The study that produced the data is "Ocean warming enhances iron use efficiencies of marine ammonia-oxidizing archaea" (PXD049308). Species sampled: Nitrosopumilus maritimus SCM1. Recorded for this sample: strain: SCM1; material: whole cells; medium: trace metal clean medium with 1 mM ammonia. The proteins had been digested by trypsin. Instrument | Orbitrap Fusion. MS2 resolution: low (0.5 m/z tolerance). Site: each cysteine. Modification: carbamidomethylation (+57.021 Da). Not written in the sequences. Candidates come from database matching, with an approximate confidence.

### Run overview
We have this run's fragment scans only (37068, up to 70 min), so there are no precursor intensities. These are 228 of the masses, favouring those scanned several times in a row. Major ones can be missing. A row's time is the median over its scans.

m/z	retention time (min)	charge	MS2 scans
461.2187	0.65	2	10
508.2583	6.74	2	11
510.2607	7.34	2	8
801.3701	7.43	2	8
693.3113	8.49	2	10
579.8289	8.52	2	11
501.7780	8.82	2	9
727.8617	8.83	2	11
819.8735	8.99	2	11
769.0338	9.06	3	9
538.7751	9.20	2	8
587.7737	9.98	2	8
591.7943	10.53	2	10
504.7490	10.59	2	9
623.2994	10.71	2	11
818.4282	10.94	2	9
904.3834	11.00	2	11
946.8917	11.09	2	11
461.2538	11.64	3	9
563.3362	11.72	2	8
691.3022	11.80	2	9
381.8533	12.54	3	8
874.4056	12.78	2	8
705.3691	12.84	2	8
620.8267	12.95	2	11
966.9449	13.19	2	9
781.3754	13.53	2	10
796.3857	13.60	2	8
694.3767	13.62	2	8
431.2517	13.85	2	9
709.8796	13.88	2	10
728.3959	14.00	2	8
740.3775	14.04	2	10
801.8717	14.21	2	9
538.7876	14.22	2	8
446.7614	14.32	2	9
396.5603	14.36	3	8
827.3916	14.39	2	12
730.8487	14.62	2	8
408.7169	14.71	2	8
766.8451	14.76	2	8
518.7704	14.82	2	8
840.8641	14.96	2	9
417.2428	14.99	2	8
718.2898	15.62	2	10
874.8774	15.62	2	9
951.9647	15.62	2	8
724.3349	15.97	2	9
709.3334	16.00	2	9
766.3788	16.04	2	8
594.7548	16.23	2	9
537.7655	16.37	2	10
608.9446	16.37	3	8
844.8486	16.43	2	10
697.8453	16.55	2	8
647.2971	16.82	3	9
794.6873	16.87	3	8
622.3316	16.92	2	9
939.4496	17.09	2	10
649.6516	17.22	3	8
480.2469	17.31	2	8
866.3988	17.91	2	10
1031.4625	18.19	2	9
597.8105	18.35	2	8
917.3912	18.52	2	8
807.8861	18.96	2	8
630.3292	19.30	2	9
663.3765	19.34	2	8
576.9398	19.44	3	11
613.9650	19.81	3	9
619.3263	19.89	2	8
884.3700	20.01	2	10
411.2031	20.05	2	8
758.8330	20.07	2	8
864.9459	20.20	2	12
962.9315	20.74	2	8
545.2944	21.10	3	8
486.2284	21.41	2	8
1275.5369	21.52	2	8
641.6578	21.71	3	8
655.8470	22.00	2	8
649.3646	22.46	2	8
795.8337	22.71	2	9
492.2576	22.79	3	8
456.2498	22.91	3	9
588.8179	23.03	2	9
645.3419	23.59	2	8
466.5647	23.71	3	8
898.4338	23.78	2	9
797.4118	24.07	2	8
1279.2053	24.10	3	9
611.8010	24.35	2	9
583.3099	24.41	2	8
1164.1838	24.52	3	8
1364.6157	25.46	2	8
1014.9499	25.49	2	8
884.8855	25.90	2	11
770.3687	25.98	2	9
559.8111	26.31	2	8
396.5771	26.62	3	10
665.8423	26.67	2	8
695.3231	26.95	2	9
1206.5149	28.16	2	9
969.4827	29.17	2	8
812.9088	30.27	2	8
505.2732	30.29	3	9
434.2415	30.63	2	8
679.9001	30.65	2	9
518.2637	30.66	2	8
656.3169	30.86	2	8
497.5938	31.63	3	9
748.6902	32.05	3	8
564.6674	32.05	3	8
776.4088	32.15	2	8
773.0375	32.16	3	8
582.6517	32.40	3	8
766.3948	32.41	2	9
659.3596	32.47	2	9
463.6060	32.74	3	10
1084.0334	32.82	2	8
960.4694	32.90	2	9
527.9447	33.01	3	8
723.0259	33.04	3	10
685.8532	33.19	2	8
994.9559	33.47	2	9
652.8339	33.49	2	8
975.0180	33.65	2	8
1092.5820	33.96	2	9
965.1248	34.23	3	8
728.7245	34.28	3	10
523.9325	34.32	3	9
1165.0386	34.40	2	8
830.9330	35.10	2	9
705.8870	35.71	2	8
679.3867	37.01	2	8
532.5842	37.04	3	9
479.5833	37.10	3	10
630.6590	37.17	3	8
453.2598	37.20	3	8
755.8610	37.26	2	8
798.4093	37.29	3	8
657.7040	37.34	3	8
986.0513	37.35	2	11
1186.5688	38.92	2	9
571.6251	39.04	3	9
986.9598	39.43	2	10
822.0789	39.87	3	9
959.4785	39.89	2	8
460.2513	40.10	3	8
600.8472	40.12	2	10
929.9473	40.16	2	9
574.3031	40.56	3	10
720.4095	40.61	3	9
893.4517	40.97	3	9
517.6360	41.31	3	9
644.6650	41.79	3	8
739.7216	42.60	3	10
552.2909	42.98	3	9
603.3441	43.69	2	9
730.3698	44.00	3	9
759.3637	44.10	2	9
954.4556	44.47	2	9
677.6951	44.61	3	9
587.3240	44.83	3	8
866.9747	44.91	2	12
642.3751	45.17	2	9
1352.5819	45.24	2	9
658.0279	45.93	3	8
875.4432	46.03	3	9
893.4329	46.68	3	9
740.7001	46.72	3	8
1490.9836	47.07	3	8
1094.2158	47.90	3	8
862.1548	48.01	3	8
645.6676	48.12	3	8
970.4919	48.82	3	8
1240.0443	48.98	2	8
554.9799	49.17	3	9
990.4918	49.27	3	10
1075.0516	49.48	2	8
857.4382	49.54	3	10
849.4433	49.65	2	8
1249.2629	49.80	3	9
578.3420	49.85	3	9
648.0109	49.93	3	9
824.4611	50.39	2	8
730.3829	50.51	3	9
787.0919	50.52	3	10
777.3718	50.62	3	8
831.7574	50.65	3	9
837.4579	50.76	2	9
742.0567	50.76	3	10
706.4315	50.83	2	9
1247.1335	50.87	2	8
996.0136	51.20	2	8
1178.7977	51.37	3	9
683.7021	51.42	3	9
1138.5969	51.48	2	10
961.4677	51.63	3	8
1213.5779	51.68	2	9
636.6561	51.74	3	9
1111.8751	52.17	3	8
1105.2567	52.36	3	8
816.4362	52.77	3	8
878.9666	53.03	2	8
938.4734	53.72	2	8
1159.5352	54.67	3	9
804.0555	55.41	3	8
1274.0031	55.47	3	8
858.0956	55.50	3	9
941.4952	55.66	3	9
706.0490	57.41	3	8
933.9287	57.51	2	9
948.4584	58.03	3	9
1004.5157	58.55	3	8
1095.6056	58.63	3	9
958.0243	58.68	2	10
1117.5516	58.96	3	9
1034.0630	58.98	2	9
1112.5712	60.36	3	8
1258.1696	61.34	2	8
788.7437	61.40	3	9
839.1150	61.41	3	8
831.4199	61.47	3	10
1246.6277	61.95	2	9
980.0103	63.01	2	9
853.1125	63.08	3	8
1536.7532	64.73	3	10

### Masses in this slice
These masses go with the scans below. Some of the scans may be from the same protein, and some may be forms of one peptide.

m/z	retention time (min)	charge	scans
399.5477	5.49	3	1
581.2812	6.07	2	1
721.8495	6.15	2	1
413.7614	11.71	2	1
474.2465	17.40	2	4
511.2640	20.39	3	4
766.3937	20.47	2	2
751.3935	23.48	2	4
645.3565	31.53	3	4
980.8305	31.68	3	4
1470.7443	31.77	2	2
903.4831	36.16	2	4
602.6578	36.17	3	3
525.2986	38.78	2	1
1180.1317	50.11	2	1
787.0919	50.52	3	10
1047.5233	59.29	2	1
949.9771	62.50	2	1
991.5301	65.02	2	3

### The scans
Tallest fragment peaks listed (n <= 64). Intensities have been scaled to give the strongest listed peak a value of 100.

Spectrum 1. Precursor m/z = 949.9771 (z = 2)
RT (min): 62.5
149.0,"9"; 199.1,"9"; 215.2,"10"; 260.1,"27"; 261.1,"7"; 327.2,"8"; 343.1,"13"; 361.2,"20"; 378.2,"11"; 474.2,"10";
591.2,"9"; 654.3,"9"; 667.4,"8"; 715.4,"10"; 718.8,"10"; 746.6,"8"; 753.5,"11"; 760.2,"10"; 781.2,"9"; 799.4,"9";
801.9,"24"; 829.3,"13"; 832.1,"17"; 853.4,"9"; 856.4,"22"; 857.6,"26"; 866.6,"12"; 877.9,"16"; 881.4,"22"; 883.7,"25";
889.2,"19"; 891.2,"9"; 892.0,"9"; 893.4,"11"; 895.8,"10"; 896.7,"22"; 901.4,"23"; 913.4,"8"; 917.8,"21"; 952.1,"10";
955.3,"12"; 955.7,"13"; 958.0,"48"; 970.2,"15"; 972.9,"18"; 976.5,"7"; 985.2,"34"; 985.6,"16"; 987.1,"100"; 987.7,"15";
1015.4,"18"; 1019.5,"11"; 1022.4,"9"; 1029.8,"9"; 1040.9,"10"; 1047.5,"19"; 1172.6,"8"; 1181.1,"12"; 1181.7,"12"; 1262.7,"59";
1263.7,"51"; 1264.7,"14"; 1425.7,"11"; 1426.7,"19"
Likeliest peptide: MQTLYPYFLYDLFGK
Probability: 90%
Fragment ions: 260.1 is b2 | 343.1 is b3-18 | 361.2 is b3 | 474.2 is b4 | 985.6 is y8-17 | 1262.7 is y10 | 1263.7 is y10 13C | 1425.7 is y11

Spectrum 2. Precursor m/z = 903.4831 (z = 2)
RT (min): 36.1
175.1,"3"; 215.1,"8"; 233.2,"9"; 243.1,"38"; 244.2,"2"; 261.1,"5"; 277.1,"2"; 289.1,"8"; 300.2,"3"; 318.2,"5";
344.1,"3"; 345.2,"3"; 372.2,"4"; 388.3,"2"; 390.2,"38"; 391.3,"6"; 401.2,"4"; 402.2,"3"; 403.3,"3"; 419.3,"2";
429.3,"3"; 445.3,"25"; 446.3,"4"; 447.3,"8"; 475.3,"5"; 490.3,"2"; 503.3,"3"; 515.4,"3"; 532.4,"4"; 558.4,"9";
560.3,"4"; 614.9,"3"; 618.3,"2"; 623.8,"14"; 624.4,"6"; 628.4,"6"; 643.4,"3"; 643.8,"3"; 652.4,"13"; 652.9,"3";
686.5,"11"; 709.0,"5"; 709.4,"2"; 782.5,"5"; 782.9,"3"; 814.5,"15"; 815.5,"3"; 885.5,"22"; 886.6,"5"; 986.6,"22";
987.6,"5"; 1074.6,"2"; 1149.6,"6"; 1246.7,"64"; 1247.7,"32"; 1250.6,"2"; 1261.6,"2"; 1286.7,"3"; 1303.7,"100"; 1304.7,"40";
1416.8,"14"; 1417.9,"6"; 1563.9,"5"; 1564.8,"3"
Likeliest peptide: IEFLGPYTAQQIGVNR
Probability: 99%
Fragment ions: 175.1 is y1 | 215.1 is a2 | 243.1 is b2 | 289.1 is y2 | 372.2 is b3-18 | 388.3 is y3 | 390.2 is b3 | 391.3 is b3 13C | 445.3 is y4 | 446.3 is y4 13C | 475.3 is a4 | 503.3 is b4 | 532.4 is a5 | 558.4 is y5 | 560.3 is b5 | 623.8 is y11^2 | 643.4 is y12-18^2 | 652.4 is y12^2 | 686.5 is y6 | 709.0 is y13^2 | 782.5 is y14^2 | 814.5 is y7 | 815.5 is y7 13C | 885.5 is y8 | 886.6 is y8 13C | 986.6 is y9 | 987.6 is y9 13C | 1149.6 is y10 | 1246.7 is y11 | 1247.7 is y11 13C | 1286.7 is y12-17 | 1303.7 is y12 | 1304.7 is y12 13C | 1416.8 is y13 | 1417.9 is y13 13C | 1563.9 is y14 | 1564.8 is y14 13C

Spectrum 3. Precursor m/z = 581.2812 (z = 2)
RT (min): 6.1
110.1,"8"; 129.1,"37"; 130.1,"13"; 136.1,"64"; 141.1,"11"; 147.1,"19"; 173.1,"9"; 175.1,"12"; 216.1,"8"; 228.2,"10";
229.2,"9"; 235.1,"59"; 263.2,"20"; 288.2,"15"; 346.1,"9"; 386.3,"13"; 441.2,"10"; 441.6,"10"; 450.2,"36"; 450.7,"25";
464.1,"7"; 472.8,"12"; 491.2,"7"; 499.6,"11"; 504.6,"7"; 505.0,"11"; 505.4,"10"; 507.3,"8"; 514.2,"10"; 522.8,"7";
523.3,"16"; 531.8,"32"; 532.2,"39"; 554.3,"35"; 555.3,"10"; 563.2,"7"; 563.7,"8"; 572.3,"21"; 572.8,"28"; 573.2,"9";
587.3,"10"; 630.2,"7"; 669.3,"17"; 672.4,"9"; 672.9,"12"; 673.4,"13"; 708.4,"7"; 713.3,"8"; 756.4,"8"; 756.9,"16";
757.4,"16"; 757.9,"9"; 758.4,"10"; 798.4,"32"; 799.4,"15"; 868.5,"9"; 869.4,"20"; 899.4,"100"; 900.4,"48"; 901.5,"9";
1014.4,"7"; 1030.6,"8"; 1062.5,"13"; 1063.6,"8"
Likeliest peptide: VYTEDHEIR
Probability: 99%
Fragment ions: 110.1 is imm(H) | 136.1 is imm(Y) | 175.1 is y1 | 235.1 is a2 | 263.2 is b2 | 288.2 is y2 | 346.1 is b3-18 | 450.2 is y7^2 | 522.8 is y8-18^2 | 532.2 is y8^2 | 554.3 is y4 | 555.3 is y4 13C | 572.3 is parent-18^2 | 669.3 is y5 | 798.4 is y6 | 799.4 is y6 13C | 899.4 is y7 | 900.4 is y7 13C | 1062.5 is y8 | 1063.6 is y8 13C

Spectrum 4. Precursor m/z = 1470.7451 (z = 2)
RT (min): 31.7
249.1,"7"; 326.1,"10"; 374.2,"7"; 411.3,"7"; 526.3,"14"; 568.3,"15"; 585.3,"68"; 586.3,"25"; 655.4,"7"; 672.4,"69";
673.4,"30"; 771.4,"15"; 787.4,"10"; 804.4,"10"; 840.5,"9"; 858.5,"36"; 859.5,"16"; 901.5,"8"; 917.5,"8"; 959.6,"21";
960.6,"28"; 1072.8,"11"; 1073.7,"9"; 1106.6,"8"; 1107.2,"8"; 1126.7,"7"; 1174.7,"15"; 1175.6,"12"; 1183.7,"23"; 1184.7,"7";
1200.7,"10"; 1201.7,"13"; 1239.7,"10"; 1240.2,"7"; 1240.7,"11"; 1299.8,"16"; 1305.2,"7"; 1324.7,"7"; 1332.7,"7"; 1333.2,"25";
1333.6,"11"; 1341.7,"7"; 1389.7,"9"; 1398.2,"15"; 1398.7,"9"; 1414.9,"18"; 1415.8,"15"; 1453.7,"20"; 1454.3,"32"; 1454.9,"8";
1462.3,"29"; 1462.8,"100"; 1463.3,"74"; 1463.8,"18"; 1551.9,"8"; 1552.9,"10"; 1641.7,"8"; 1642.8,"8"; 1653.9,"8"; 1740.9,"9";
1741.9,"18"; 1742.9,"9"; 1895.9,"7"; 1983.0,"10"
Likeliest peptide: YLGELNNIQENTHDVQLTSVSPNNIK
Probability: 99%
Fragment ions: 249.1 is a2 | 374.2 is y3 | 568.3 is y5-17 | 585.3 is y5 | 586.3 is y5 13C | 655.4 is y6-17 | 672.4 is y6 | 673.4 is y6 13C | 771.4 is y7 | 787.4 is b7-17 | 804.4 is b7 | 840.5 is y8-18 | 858.5 is y8 | 859.5 is y8 13C | 917.5 is b8 | 959.6 is y9 | 1072.8 is y10 | 1073.7 is y10 13C | 1174.7 is b10 | 1175.6 is b10 13C | 1200.7 is y11 | 1239.7 is y22^2 | 1299.8 is y12 | 1389.7 is b12 | 1414.9 is y13 | 1415.8 is y13 13C | 1551.9 is y14 | 1641.7 is b14 | 1642.8 is b14 13C | 1740.9 is b15 | 1895.9 is y17

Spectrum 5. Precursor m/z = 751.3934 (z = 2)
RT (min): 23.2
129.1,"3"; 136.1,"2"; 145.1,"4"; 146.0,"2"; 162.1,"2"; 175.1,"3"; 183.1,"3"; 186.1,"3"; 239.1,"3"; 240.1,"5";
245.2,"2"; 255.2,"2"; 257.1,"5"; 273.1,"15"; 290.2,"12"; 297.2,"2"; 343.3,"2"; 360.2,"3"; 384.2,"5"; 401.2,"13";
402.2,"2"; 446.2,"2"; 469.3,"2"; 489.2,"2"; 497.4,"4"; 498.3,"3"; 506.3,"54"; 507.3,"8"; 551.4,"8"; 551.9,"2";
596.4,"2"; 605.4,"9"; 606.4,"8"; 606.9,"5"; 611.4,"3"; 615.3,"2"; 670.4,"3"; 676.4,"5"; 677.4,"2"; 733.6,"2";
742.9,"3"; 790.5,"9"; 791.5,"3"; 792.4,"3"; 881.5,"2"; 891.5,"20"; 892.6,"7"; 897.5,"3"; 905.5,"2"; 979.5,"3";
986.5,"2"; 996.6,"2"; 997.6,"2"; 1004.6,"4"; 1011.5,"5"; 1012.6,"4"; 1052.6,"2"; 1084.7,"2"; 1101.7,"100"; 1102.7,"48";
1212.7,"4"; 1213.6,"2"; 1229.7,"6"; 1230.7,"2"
Likeliest peptide: SGQQPITNAVPSFR
Probability: 99%
Fragment ions: 145.1 is b2 | 175.1 is y1 | 245.2 is a3 | 255.2 is b3-18 | 273.1 is b3 | 384.2 is b4-17 | 401.2 is b4 | 402.2 is b4 13C | 489.2 is y4-17 | 498.3 is b5 | 506.3 is y4 | 507.3 is y4 13C | 551.4 is y10^2 | 605.4 is y5 | 611.4 is b6 | 615.3 is y11^2 | 676.4 is y6 | 677.4 is y6 13C | 790.5 is y7 | 791.5 is y7 13C | 891.5 is y8 | 892.6 is y8 13C | 897.5 is b9 | 979.5 is b10-17 | 996.6 is b10 | 997.6 is b10 13C | 1004.6 is y9 | 1084.7 is y10-17 | 1101.7 is y10 | 1102.7 is y10 13C | 1212.7 is y11-17 | 1213.6 is y11-17 13C | 1229.7 is y11 | 1230.7 is y11 13C

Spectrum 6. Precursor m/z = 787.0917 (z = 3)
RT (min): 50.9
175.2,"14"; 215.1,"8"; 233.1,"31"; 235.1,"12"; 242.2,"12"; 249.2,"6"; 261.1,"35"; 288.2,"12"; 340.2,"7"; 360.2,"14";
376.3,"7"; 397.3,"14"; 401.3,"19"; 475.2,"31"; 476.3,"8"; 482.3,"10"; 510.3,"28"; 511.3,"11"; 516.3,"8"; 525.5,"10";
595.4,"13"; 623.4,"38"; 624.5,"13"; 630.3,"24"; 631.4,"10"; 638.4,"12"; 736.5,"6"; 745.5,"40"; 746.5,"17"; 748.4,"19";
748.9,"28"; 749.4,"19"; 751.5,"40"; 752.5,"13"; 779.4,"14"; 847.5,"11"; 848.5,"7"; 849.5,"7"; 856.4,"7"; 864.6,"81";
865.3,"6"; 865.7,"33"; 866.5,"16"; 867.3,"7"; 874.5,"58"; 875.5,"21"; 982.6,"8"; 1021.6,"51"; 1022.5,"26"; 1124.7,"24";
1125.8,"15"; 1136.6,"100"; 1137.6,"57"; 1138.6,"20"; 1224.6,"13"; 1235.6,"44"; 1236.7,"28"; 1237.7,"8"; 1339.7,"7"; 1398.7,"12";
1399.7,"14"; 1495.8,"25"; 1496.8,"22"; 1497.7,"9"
Likeliest peptide: LKPEIGLIPYVDFEDNDILR
Probability: 99%
Fragment ions: 175.2 is y1 | 242.2 is b2 | 288.2 is y2 | 376.3 is b7^2 | 401.3 is y3 | 516.3 is y4 | 630.3 is y5 | 631.4 is y5 13C | 638.4 is b6 | 745.5 is y6 | 746.5 is y6 13C | 748.9 is y12^2 | 751.5 is b7 | 752.5 is b7 13C | 847.5 is b8-17 | 848.5 is b8-17 13C | 864.6 is b8 | 874.5 is y7 | 875.5 is y7 13C | 1021.6 is y8 | 1022.5 is y8 13C | 1124.7 is b10 | 1125.8 is b10 13C | 1136.6 is y9 | 1137.6 is y9 13C | 1235.6 is y10 | 1236.7 is y10 13C | 1398.7 is y11 | 1495.8 is y12 | 1496.8 is y12 13C

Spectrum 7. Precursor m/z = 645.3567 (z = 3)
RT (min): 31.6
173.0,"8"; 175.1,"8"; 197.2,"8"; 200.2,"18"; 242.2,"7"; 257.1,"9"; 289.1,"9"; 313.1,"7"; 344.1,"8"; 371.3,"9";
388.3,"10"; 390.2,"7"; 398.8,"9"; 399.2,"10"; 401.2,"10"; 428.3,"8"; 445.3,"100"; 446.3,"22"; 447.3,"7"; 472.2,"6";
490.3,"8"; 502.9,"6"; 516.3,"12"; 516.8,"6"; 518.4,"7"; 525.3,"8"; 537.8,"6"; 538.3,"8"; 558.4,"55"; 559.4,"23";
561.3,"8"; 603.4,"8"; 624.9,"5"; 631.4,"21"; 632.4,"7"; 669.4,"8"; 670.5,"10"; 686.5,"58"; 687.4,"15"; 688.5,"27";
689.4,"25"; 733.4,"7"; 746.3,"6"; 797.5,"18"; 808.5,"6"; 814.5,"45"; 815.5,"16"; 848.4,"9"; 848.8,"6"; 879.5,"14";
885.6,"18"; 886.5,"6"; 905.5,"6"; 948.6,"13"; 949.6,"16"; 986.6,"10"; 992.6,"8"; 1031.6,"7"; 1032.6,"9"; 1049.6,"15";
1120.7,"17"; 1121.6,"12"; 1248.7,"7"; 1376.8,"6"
Against scan 2, the neutral mass is about 128.10 Da heavier. Shared peaks include that scan's y2, y3, y4, y5, y6, y7, y8 and y9. Shifted by that mass: scan 2's b2 to 371.3 (b3 here), b3 to 518.4 (b4 here), b4 to 631.4 (b5 here), b5 to 688.5 (b6 here).
Likeliest peptide: KIEFLGPYTAQQIGVNR
Probability: 99%
Fragment ions: 175.1 is y1 | 242.2 is b2 | 289.1 is y2 | 371.3 is b3 | 388.3 is y3 | 428.3 is y4-17 | 445.3 is y4 | 446.3 is y4 13C | 490.3 is a4 | 516.3 is b9-18^2 | 518.4 is b4 | 525.3 is b9^2 | 558.4 is y5 | 559.4 is y5 13C | 603.4 is a5 | 624.9 is b11^2 | 631.4 is b5 | 632.4 is b5 13C | 669.4 is y6-17 | 670.5 is b6-18 | 686.5 is y6 | 687.4 is y6 13C | 688.5 is b6 | 797.5 is y7-17 | 814.5 is y7 | 815.5 is y7 13C | 885.6 is y8 | 886.5 is y8 13C | 948.6 is b8 | 986.6 is y9 | 1031.6 is b9-18 | 1049.6 is b9 | 1120.7 is b10 | 1121.6 is b10 13C | 1248.7 is b11 | 1376.8 is b12

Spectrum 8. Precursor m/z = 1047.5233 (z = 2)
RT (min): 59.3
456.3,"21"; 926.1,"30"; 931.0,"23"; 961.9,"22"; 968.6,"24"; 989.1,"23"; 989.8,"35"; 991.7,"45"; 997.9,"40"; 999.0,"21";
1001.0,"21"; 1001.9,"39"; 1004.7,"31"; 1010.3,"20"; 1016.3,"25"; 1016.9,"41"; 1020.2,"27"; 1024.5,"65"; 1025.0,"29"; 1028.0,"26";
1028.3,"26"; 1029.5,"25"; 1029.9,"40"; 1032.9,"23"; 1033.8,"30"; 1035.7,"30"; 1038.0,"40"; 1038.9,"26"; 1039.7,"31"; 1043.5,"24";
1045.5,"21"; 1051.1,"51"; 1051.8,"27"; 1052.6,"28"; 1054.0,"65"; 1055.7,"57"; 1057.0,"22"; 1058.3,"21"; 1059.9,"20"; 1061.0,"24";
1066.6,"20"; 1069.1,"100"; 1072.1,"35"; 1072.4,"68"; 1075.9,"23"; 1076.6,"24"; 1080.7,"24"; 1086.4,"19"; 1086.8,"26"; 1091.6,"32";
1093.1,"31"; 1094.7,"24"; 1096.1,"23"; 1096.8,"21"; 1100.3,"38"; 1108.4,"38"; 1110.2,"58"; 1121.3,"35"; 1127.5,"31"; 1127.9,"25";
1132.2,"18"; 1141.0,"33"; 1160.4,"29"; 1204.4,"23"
Likeliest peptide: VSGVAGSITVADENYVELDR
Probability: 60%
Fragment ions: 926.1 is y17^2 | 997.9 is y19^2

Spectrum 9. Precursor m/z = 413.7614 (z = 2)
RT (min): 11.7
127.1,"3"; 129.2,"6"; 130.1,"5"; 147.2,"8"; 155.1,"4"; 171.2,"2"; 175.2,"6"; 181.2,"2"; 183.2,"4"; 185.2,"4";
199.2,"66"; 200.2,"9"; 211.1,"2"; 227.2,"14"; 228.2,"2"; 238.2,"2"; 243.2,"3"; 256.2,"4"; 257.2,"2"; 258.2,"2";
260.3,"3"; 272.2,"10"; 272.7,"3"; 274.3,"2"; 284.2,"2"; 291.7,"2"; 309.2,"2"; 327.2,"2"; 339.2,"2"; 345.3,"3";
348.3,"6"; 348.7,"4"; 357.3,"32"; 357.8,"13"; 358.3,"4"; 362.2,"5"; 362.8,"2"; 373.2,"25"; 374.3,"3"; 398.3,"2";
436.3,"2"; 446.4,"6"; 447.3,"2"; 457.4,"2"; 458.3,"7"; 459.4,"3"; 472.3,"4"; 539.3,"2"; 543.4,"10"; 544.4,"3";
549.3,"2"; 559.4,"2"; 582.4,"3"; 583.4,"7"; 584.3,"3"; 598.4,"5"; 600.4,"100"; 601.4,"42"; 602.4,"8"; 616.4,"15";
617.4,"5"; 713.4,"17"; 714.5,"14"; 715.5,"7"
Likeliest peptide: LIGPTAVR
Probability: 99%
Fragment ions: 175.2 is y1 | 199.2 is a2 | 227.2 is b2 | 272.2 is y5^2 | 274.3 is y2 | 284.2 is b3 | 327.2 is y3-18 | 345.3 is y3 | 357.3 is y7^2 | 446.4 is y4 | 447.3 is y4 13C | 543.4 is y5 | 544.4 is y5 13C | 582.4 is y6-18 | 583.4 is y6-17 | 584.3 is y6-17 13C | 600.4 is y6 | 601.4 is y6 13C | 713.4 is y7

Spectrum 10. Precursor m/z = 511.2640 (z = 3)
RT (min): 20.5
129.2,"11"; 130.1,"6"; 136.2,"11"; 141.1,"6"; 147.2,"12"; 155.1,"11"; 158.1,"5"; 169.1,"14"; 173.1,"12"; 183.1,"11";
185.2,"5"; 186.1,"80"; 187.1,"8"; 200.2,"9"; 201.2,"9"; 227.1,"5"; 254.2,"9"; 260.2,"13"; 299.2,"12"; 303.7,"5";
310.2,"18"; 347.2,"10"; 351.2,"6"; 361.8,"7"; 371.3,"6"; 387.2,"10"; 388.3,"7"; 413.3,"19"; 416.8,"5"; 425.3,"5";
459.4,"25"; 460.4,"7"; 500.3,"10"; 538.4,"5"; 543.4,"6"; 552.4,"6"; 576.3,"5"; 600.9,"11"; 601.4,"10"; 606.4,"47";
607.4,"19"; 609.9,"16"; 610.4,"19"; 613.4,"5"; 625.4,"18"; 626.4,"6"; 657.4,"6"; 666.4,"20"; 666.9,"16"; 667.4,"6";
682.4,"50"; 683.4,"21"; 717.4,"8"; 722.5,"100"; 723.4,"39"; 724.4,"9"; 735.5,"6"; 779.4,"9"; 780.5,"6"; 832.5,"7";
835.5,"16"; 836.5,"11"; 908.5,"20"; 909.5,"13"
Likeliest peptide: EALDRDPEFAQLK
Probability: 99%
Fragment ions: 129.2 is y1-18 | 147.2 is y1 | 173.1 is a2 | 183.1 is b2-18 | 260.2 is y2 | 303.7 is y5^2 | 371.3 is y3-17 | 416.8 is y7^2 | 459.4 is y4 | 460.4 is y4 13C | 552.4 is y9^2 | 606.4 is y5 | 607.4 is y5 13C | 609.9 is y10^2 | 666.4 is y11^2 | 682.4 is b6-18 | 683.4 is b6-18 13C | 717.4 is y6-18 | 735.5 is y6 | 779.4 is b7-18 | 832.5 is y7

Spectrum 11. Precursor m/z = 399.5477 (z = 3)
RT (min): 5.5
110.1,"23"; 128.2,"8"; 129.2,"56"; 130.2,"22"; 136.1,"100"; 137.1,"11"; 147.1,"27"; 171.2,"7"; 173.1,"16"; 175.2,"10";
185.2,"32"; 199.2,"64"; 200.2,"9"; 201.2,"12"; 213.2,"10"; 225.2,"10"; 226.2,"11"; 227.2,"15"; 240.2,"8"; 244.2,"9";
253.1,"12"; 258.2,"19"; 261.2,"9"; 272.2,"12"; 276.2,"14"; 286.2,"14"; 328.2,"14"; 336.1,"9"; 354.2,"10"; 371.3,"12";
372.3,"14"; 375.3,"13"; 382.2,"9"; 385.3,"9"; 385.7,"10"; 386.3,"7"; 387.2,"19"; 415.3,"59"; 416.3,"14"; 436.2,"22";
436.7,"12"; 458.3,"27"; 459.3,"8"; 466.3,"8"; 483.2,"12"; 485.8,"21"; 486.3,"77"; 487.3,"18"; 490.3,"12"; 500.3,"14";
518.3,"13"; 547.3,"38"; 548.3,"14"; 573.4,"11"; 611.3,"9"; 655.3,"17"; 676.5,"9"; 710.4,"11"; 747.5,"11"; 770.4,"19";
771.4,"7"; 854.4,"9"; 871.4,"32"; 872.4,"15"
Likeliest peptide: IIVTDHEQNK
Probability: 99%
Fragment ions: 110.1 is imm(H) | 129.2 is y1-18 | 147.1 is y1 | 199.2 is a2 | 227.2 is b2 | 244.2 is y2-17 | 261.2 is y2 | 328.2 is y5^2 | 372.3 is y3-17 | 385.7 is y6^2 | 436.2 is y7^2 | 485.8 is y8^2 | 500.3 is y4-18 | 518.3 is y4 | 655.3 is y5 | 770.4 is y6 | 771.4 is y6 13C | 854.4 is y7-17 | 871.4 is y7 | 872.4 is y7 13C

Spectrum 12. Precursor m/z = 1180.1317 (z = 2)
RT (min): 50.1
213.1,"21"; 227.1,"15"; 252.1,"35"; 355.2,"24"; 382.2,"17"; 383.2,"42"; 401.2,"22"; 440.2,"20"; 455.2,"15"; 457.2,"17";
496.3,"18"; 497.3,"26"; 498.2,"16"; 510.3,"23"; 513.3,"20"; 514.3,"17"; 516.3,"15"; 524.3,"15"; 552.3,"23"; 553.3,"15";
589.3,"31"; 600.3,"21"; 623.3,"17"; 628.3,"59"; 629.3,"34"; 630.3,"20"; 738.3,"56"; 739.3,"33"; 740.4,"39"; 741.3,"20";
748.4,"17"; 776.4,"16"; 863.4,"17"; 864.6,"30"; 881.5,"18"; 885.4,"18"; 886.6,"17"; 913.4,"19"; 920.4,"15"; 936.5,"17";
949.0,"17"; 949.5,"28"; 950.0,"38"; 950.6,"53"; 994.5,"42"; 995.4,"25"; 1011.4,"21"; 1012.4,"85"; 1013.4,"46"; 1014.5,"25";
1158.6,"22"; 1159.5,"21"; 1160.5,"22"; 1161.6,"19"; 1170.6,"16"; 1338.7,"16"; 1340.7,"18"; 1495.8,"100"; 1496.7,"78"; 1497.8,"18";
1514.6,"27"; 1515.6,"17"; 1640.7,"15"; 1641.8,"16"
The same neutral mass as scan 6, at another charge. The peaks in common include that scan's b8, y3, y4, y12 and y12^2.
Likeliest peptide: LKPEIGLIPYVDFEDNDILR
Probability: 90%
Fragment ions: 383.2 is y3-18 | 401.2 is y3 | 440.2 is a4 | 516.3 is y4 | 748.4 is y12^2 | 864.6 is b8 | 1338.7 is b12 | 1495.8 is y12 | 1496.7 is y12 13C

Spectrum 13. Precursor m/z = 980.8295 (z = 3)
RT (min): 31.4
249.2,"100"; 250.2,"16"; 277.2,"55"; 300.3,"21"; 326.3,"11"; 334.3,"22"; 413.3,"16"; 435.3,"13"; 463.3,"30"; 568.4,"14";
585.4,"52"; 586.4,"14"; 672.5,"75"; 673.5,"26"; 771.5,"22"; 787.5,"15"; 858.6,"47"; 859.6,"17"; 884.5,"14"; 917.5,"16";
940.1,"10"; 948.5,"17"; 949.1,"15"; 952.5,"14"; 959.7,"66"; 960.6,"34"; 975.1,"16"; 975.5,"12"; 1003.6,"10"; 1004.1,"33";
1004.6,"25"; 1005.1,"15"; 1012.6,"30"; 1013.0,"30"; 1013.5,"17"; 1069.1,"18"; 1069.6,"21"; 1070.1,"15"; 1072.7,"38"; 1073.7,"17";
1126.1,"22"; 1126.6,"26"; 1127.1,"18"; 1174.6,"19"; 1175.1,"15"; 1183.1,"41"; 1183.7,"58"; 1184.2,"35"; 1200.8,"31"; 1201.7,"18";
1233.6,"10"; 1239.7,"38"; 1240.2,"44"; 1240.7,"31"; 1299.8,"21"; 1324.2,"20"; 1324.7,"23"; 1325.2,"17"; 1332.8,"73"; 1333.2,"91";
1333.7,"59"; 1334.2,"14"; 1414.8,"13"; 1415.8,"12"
Same neutral mass as scan 4, in a different charge state and at about the same time. The peaks in common include that scan's y7, y8, y9, y10, y11, y12, y13 and y22^2.
Likeliest peptide: YLGELNNIQENTHDVQLTSVSPNNIK
Probability: 99%
Fragment ions: 249.2 is a2 | 277.2 is b2 | 334.3 is b3 | 435.3 is a4 | 463.3 is b4 | 568.4 is y5-17 | 585.4 is y5 | 586.4 is y5 13C | 672.5 is y6 | 673.5 is y6 13C | 771.5 is y7 | 787.5 is b7-17 | 858.6 is y8 | 859.6 is y8 13C | 917.5 is b8 | 948.5 is y17^2 | 959.7 is y9 | 960.6 is y9 13C | 975.1 is parent-18^3 | 1003.6 is y18-18^2 | 1012.6 is y18^2 | 1069.1 is y19^2 | 1072.7 is y10 | 1073.7 is y10 13C | 1126.1 is y20^2 or b20-18^2 | 1174.6 is b10 | 1183.1 is y21^2 | 1200.8 is y11 | 1201.7 is y11 13C | 1239.7 is y22^2 | 1299.8 is y12 | 1332.8 is y24^2 | 1414.8 is y13 | 1415.8 is y13 13C

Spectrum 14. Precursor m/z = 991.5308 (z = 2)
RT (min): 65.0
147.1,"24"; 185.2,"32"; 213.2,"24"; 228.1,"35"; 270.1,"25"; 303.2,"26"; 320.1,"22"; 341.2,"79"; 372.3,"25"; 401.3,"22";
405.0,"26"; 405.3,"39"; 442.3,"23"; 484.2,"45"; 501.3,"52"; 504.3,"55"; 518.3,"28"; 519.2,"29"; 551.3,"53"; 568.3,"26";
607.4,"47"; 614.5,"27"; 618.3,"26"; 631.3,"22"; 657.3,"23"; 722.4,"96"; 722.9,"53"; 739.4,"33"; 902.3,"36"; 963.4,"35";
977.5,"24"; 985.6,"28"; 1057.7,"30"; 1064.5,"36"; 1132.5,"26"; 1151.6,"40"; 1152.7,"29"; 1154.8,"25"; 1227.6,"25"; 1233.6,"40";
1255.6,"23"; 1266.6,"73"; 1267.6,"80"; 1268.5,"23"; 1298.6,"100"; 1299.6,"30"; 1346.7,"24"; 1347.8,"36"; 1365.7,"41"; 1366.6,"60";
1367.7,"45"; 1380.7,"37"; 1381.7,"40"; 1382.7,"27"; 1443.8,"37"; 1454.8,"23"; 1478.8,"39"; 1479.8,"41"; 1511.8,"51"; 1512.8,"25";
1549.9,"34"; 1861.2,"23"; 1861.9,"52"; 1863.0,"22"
Likeliest peptide: LVGYALVDSYDGDIQLLK
Probability: 99%
Fragment ions: 147.1 is y1 | 185.2 is a2 | 213.2 is b2 | 270.1 is b3 | 405.3 is a4 | 501.3 is y4 | 504.3 is b5 | 614.5 is y5 | 1064.5 is y9 | 1151.6 is y10 | 1152.7 is y10 13C | 1266.6 is y11 | 1365.7 is y12 | 1478.8 is y13 | 1479.8 is y13 13C | 1549.9 is y14

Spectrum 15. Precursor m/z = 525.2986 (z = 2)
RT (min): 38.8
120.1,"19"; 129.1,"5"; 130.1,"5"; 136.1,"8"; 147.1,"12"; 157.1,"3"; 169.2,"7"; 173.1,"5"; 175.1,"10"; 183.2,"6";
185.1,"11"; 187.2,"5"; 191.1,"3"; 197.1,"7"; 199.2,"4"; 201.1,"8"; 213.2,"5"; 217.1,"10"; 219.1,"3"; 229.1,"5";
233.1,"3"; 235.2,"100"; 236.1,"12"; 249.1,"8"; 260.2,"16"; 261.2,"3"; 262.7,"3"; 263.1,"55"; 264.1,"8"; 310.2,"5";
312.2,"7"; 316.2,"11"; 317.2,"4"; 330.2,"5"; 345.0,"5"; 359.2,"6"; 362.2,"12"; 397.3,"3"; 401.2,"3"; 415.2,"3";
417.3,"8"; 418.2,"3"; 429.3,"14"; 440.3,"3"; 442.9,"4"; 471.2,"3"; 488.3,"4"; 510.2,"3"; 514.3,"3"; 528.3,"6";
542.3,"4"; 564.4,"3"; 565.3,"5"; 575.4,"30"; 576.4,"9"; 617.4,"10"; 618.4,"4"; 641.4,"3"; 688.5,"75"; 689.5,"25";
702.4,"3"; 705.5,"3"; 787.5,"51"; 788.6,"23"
Likeliest peptide: DFVISEVLK
Probability: 99%
Fragment ions: 120.1 is imm(F) | 129.1 is y1-18 | 147.1 is y1 | 235.2 is a2 | 260.2 is y2 | 263.1 is b2 | 359.2 is y3 | 362.2 is b3 | 488.3 is y4 | 575.4 is y5 | 576.4 is y5 13C | 688.5 is y6 | 689.5 is y6 13C | 787.5 is y7 | 788.6 is y7 13C

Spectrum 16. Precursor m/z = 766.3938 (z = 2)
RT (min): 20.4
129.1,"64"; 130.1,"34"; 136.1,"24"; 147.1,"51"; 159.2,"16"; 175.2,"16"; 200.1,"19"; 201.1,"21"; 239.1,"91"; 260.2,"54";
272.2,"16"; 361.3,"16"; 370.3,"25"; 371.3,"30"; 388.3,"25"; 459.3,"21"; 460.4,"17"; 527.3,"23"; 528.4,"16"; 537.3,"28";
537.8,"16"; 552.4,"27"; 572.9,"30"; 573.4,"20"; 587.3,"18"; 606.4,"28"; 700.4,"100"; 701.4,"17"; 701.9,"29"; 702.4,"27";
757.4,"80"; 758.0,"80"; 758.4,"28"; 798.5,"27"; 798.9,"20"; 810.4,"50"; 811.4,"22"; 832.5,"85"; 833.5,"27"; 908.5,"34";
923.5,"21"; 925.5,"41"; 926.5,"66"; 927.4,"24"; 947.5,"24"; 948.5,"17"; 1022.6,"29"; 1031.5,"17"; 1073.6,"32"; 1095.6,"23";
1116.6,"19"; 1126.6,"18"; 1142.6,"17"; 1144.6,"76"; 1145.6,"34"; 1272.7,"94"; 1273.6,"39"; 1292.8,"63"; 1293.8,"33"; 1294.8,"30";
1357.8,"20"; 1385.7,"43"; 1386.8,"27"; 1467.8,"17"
Same neutral mass as scan 10, at another charge and at about the same time. Recurring here: scan 10's y1, y2, y4, y5, y7 and y9^2.
Likeliest peptide: EALDRDPEFAQLK
Probability: 99%
Fragment ions: 129.1 is y1-18 | 147.1 is y1 | 201.1 is b2 | 260.2 is y2 | 370.3 is y3-18 | 371.3 is y3-17 | 388.3 is y3 | 459.3 is y4 | 537.3 is b9^2 | 552.4 is y9^2 | 572.9 is b10^2 | 606.4 is y5 | 700.4 is b6 | 701.4 is b6 13C | 701.9 is y12^2 | 757.4 is parent-18^2 | 832.5 is y7 | 833.5 is y7 13C | 908.5 is b8-18 | 926.5 is b8 | 927.4 is b8 13C | 947.5 is y8 | 948.5 is y8 13C | 1073.6 is b9 | 1116.6 is a10 | 1126.6 is b10-18 | 1144.6 is b10 | 1145.6 is b10 13C | 1272.7 is b11 | 1273.6 is b11 13C | 1385.7 is b12 | 1386.8 is b12 13C

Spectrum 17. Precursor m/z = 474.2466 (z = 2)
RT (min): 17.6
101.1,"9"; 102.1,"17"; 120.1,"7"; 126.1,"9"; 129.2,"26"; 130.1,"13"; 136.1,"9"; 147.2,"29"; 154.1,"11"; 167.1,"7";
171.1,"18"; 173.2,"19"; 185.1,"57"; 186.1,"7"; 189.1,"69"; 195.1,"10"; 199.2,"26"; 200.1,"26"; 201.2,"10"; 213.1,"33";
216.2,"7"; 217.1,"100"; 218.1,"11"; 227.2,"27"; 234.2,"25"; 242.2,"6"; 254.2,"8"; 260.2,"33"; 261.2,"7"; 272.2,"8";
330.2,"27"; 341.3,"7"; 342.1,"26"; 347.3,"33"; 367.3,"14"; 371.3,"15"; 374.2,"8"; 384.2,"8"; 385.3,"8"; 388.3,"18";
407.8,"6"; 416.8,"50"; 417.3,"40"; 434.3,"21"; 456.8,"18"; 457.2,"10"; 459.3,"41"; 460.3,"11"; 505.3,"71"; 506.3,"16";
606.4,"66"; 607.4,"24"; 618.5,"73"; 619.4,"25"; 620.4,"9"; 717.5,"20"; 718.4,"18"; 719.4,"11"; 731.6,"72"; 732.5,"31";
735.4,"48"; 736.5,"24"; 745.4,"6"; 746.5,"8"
Compared with scan 10, this peptide measures about 584.29 Da lighter. Recurring here: scan 10's y1, y2, y4, y5, y6 and y7^2.
Likeliest peptide: DPEFAQLK
Probability: 99%
Fragment ions: 120.1 is imm(F) | 129.2 is y1-18 | 147.2 is y1 | 185.1 is a2 | 195.1 is b2-18 | 213.1 is b2 | 242.2 is y2-18 | 260.2 is y2 | 342.1 is b3 | 388.3 is y3 | 407.8 is y7-18^2 | 416.8 is y7^2 | 459.3 is y4 | 460.3 is y4 13C | 606.4 is y5 | 607.4 is y5 13C | 717.5 is y6-18 | 735.4 is y6 | 736.5 is y6 13C

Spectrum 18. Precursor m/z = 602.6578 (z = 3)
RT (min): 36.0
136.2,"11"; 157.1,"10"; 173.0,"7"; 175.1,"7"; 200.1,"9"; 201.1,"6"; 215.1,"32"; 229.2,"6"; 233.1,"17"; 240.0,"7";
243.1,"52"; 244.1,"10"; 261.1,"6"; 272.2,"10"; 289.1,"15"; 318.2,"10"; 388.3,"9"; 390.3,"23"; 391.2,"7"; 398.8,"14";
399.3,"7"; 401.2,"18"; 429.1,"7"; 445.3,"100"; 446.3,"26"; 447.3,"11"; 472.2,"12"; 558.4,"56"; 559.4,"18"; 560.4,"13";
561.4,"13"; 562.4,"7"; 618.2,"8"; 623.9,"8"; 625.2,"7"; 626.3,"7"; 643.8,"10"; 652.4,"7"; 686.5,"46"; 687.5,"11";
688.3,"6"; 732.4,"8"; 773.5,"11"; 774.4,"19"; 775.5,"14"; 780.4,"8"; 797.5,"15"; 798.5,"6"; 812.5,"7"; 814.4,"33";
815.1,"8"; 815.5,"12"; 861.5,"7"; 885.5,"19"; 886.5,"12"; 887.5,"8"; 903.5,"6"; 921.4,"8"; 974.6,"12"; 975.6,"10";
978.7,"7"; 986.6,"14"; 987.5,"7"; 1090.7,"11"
Same neutral mass as scan 2, in a different charge state and at about the same time. Recurring here: that scan's y4, y5, y6, y7, y8, y9, y11^2 and y12^2.
Likeliest peptide: IEFLGPYTAQQIGVNR
Probability: 99%
Fragment ions: 136.2 is imm(Y) | 157.1 is y1-18 | 175.1 is y1 | 215.1 is a2 | 243.1 is b2 | 272.2 is y2-17 | 289.1 is y2 | 388.3 is y3 | 390.3 is b3 | 391.2 is b3 13C | 445.3 is y4 | 446.3 is y4 13C | 558.4 is y5 | 559.4 is y5 13C | 623.9 is y11^2 | 652.4 is y12^2 | 686.5 is y6 | 687.5 is y6 13C | 773.5 is y14-18^2 | 797.5 is y7-17 | 798.5 is y7-17 13C | 814.4 is y7 | 885.5 is y8 | 886.5 is y8 13C | 903.5 is b8-18 | 921.4 is b8 | 974.6 is b9-18 | 986.6 is y9 | 987.5 is y9 13C

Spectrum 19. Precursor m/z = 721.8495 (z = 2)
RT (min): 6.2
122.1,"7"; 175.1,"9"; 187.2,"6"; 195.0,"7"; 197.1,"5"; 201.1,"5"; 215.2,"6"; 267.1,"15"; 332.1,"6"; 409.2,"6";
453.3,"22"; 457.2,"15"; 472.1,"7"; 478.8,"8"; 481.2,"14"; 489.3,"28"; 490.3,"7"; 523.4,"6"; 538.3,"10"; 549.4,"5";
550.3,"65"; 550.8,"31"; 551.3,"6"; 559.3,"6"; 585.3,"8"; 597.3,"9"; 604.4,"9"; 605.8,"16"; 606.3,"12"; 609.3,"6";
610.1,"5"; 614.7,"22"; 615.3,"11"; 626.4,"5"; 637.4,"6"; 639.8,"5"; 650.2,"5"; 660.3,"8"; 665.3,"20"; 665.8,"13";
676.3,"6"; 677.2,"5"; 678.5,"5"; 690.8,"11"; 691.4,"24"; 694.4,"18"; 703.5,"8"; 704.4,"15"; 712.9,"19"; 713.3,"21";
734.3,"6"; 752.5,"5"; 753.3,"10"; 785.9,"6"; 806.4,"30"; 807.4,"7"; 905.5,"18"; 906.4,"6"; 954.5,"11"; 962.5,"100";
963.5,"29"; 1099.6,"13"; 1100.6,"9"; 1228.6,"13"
Likeliest peptide: ITEHGVDSDGASVR
Probability: 99%
Fragment ions: 175.1 is y1 | 187.2 is a2 | 197.1 is b2-18 | 215.2 is b2 | 453.3 is a4 or y9^2 | 481.2 is b4 | 489.3 is y5 | 490.3 is y5 13C | 538.3 is b5 | 550.3 is y11^2 | 585.3 is b12^2 | 604.4 is y6 | 605.8 is y12-18^2 | 609.3 is a6 | 614.7 is y12^2 | 637.4 is b6 | 665.3 is y13^2 | 691.4 is y7 | 712.9 is parent-18^2 | 734.3 is b7-18 | 752.5 is b7 | 806.4 is y8 | 807.4 is y8 13C | 905.5 is y9 | 906.4 is y9 13C | 954.5 is b9 | 962.5 is y10 | 963.5 is y10 13C | 1099.6 is y11 | 1100.6 is y11 13C | 1228.6 is y12

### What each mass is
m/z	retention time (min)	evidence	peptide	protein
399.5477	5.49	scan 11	IIVTDHEQNK	Uncharacterized protein (A9A3U6)
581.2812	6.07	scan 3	VYTEDHEIR	Uncharacterized protein (A9A3U6)
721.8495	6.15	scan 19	ITEHGVDSDGASVR	Uncharacterized protein (A9A3U6)
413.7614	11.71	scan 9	LIGPTAVR	Uncharacterized protein (A9A558)
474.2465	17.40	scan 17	DPEFAQLK	Uncharacterized protein (A9A558)
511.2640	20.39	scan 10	EALDRDPEFAQLK	Uncharacterized protein (A9A558)
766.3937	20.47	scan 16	EALDRDPEFAQLK	Uncharacterized protein (A9A558)
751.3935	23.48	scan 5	SGQQPITNAVPSFR	Uncharacterized protein (A9A558)
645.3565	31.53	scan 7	KIEFLGPYTAQQIGVNR	Uncharacterized protein (A9A558)
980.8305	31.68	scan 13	YLGELNNIQENTHDVQLTSVSPNNIK	Uncharacterized protein (A9A558)
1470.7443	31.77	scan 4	YLGELNNIQENTHDVQLTSVSPNNIK	Uncharacterized protein (A9A558)
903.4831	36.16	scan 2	IEFLGPYTAQQIGVNR	Uncharacterized protein (A9A558)
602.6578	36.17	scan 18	IEFLGPYTAQQIGVNR	Uncharacterized protein (A9A558)
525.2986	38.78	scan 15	DFVISEVLK	Uncharacterized protein (A9A3U6)
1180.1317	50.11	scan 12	LKPEIGLIPYVDFEDNDILR	Uncharacterized protein (A9A558)
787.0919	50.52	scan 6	LKPEIGLIPYVDFEDNDILR	Uncharacterized protein (A9A558)
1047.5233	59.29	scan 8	VSGVAGSITVADENYVELDR (uncertain)	Uncharacterized protein (A9A558), if the peptide is right
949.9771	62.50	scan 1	MQTLYPYFLYDLFGK	Uncharacterized protein (A9A558)
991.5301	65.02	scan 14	LVGYALVDSYDGDIQLLK	Uncharacterized protein (A9A558)

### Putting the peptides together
- Scans 1, 2, 4, 5, 6, 7, 9, 10, 12, 13, 14, 16, 17 and 18: 10 peptides of Uncharacterized protein (Nmar_0067, A9A558). These scans cover residues 100-113, 328-370, 395-414, 547-561, 600-617 and 746-766 of its 953 residues. Scan 8 may belong here too.
- Scans 3, 11, 15 and 19: 4 peptides of Uncharacterized protein (Nmar_1462, A9A3U6). These scans cover residues 40-62, 281-290 and 536-544 of its 621 residues.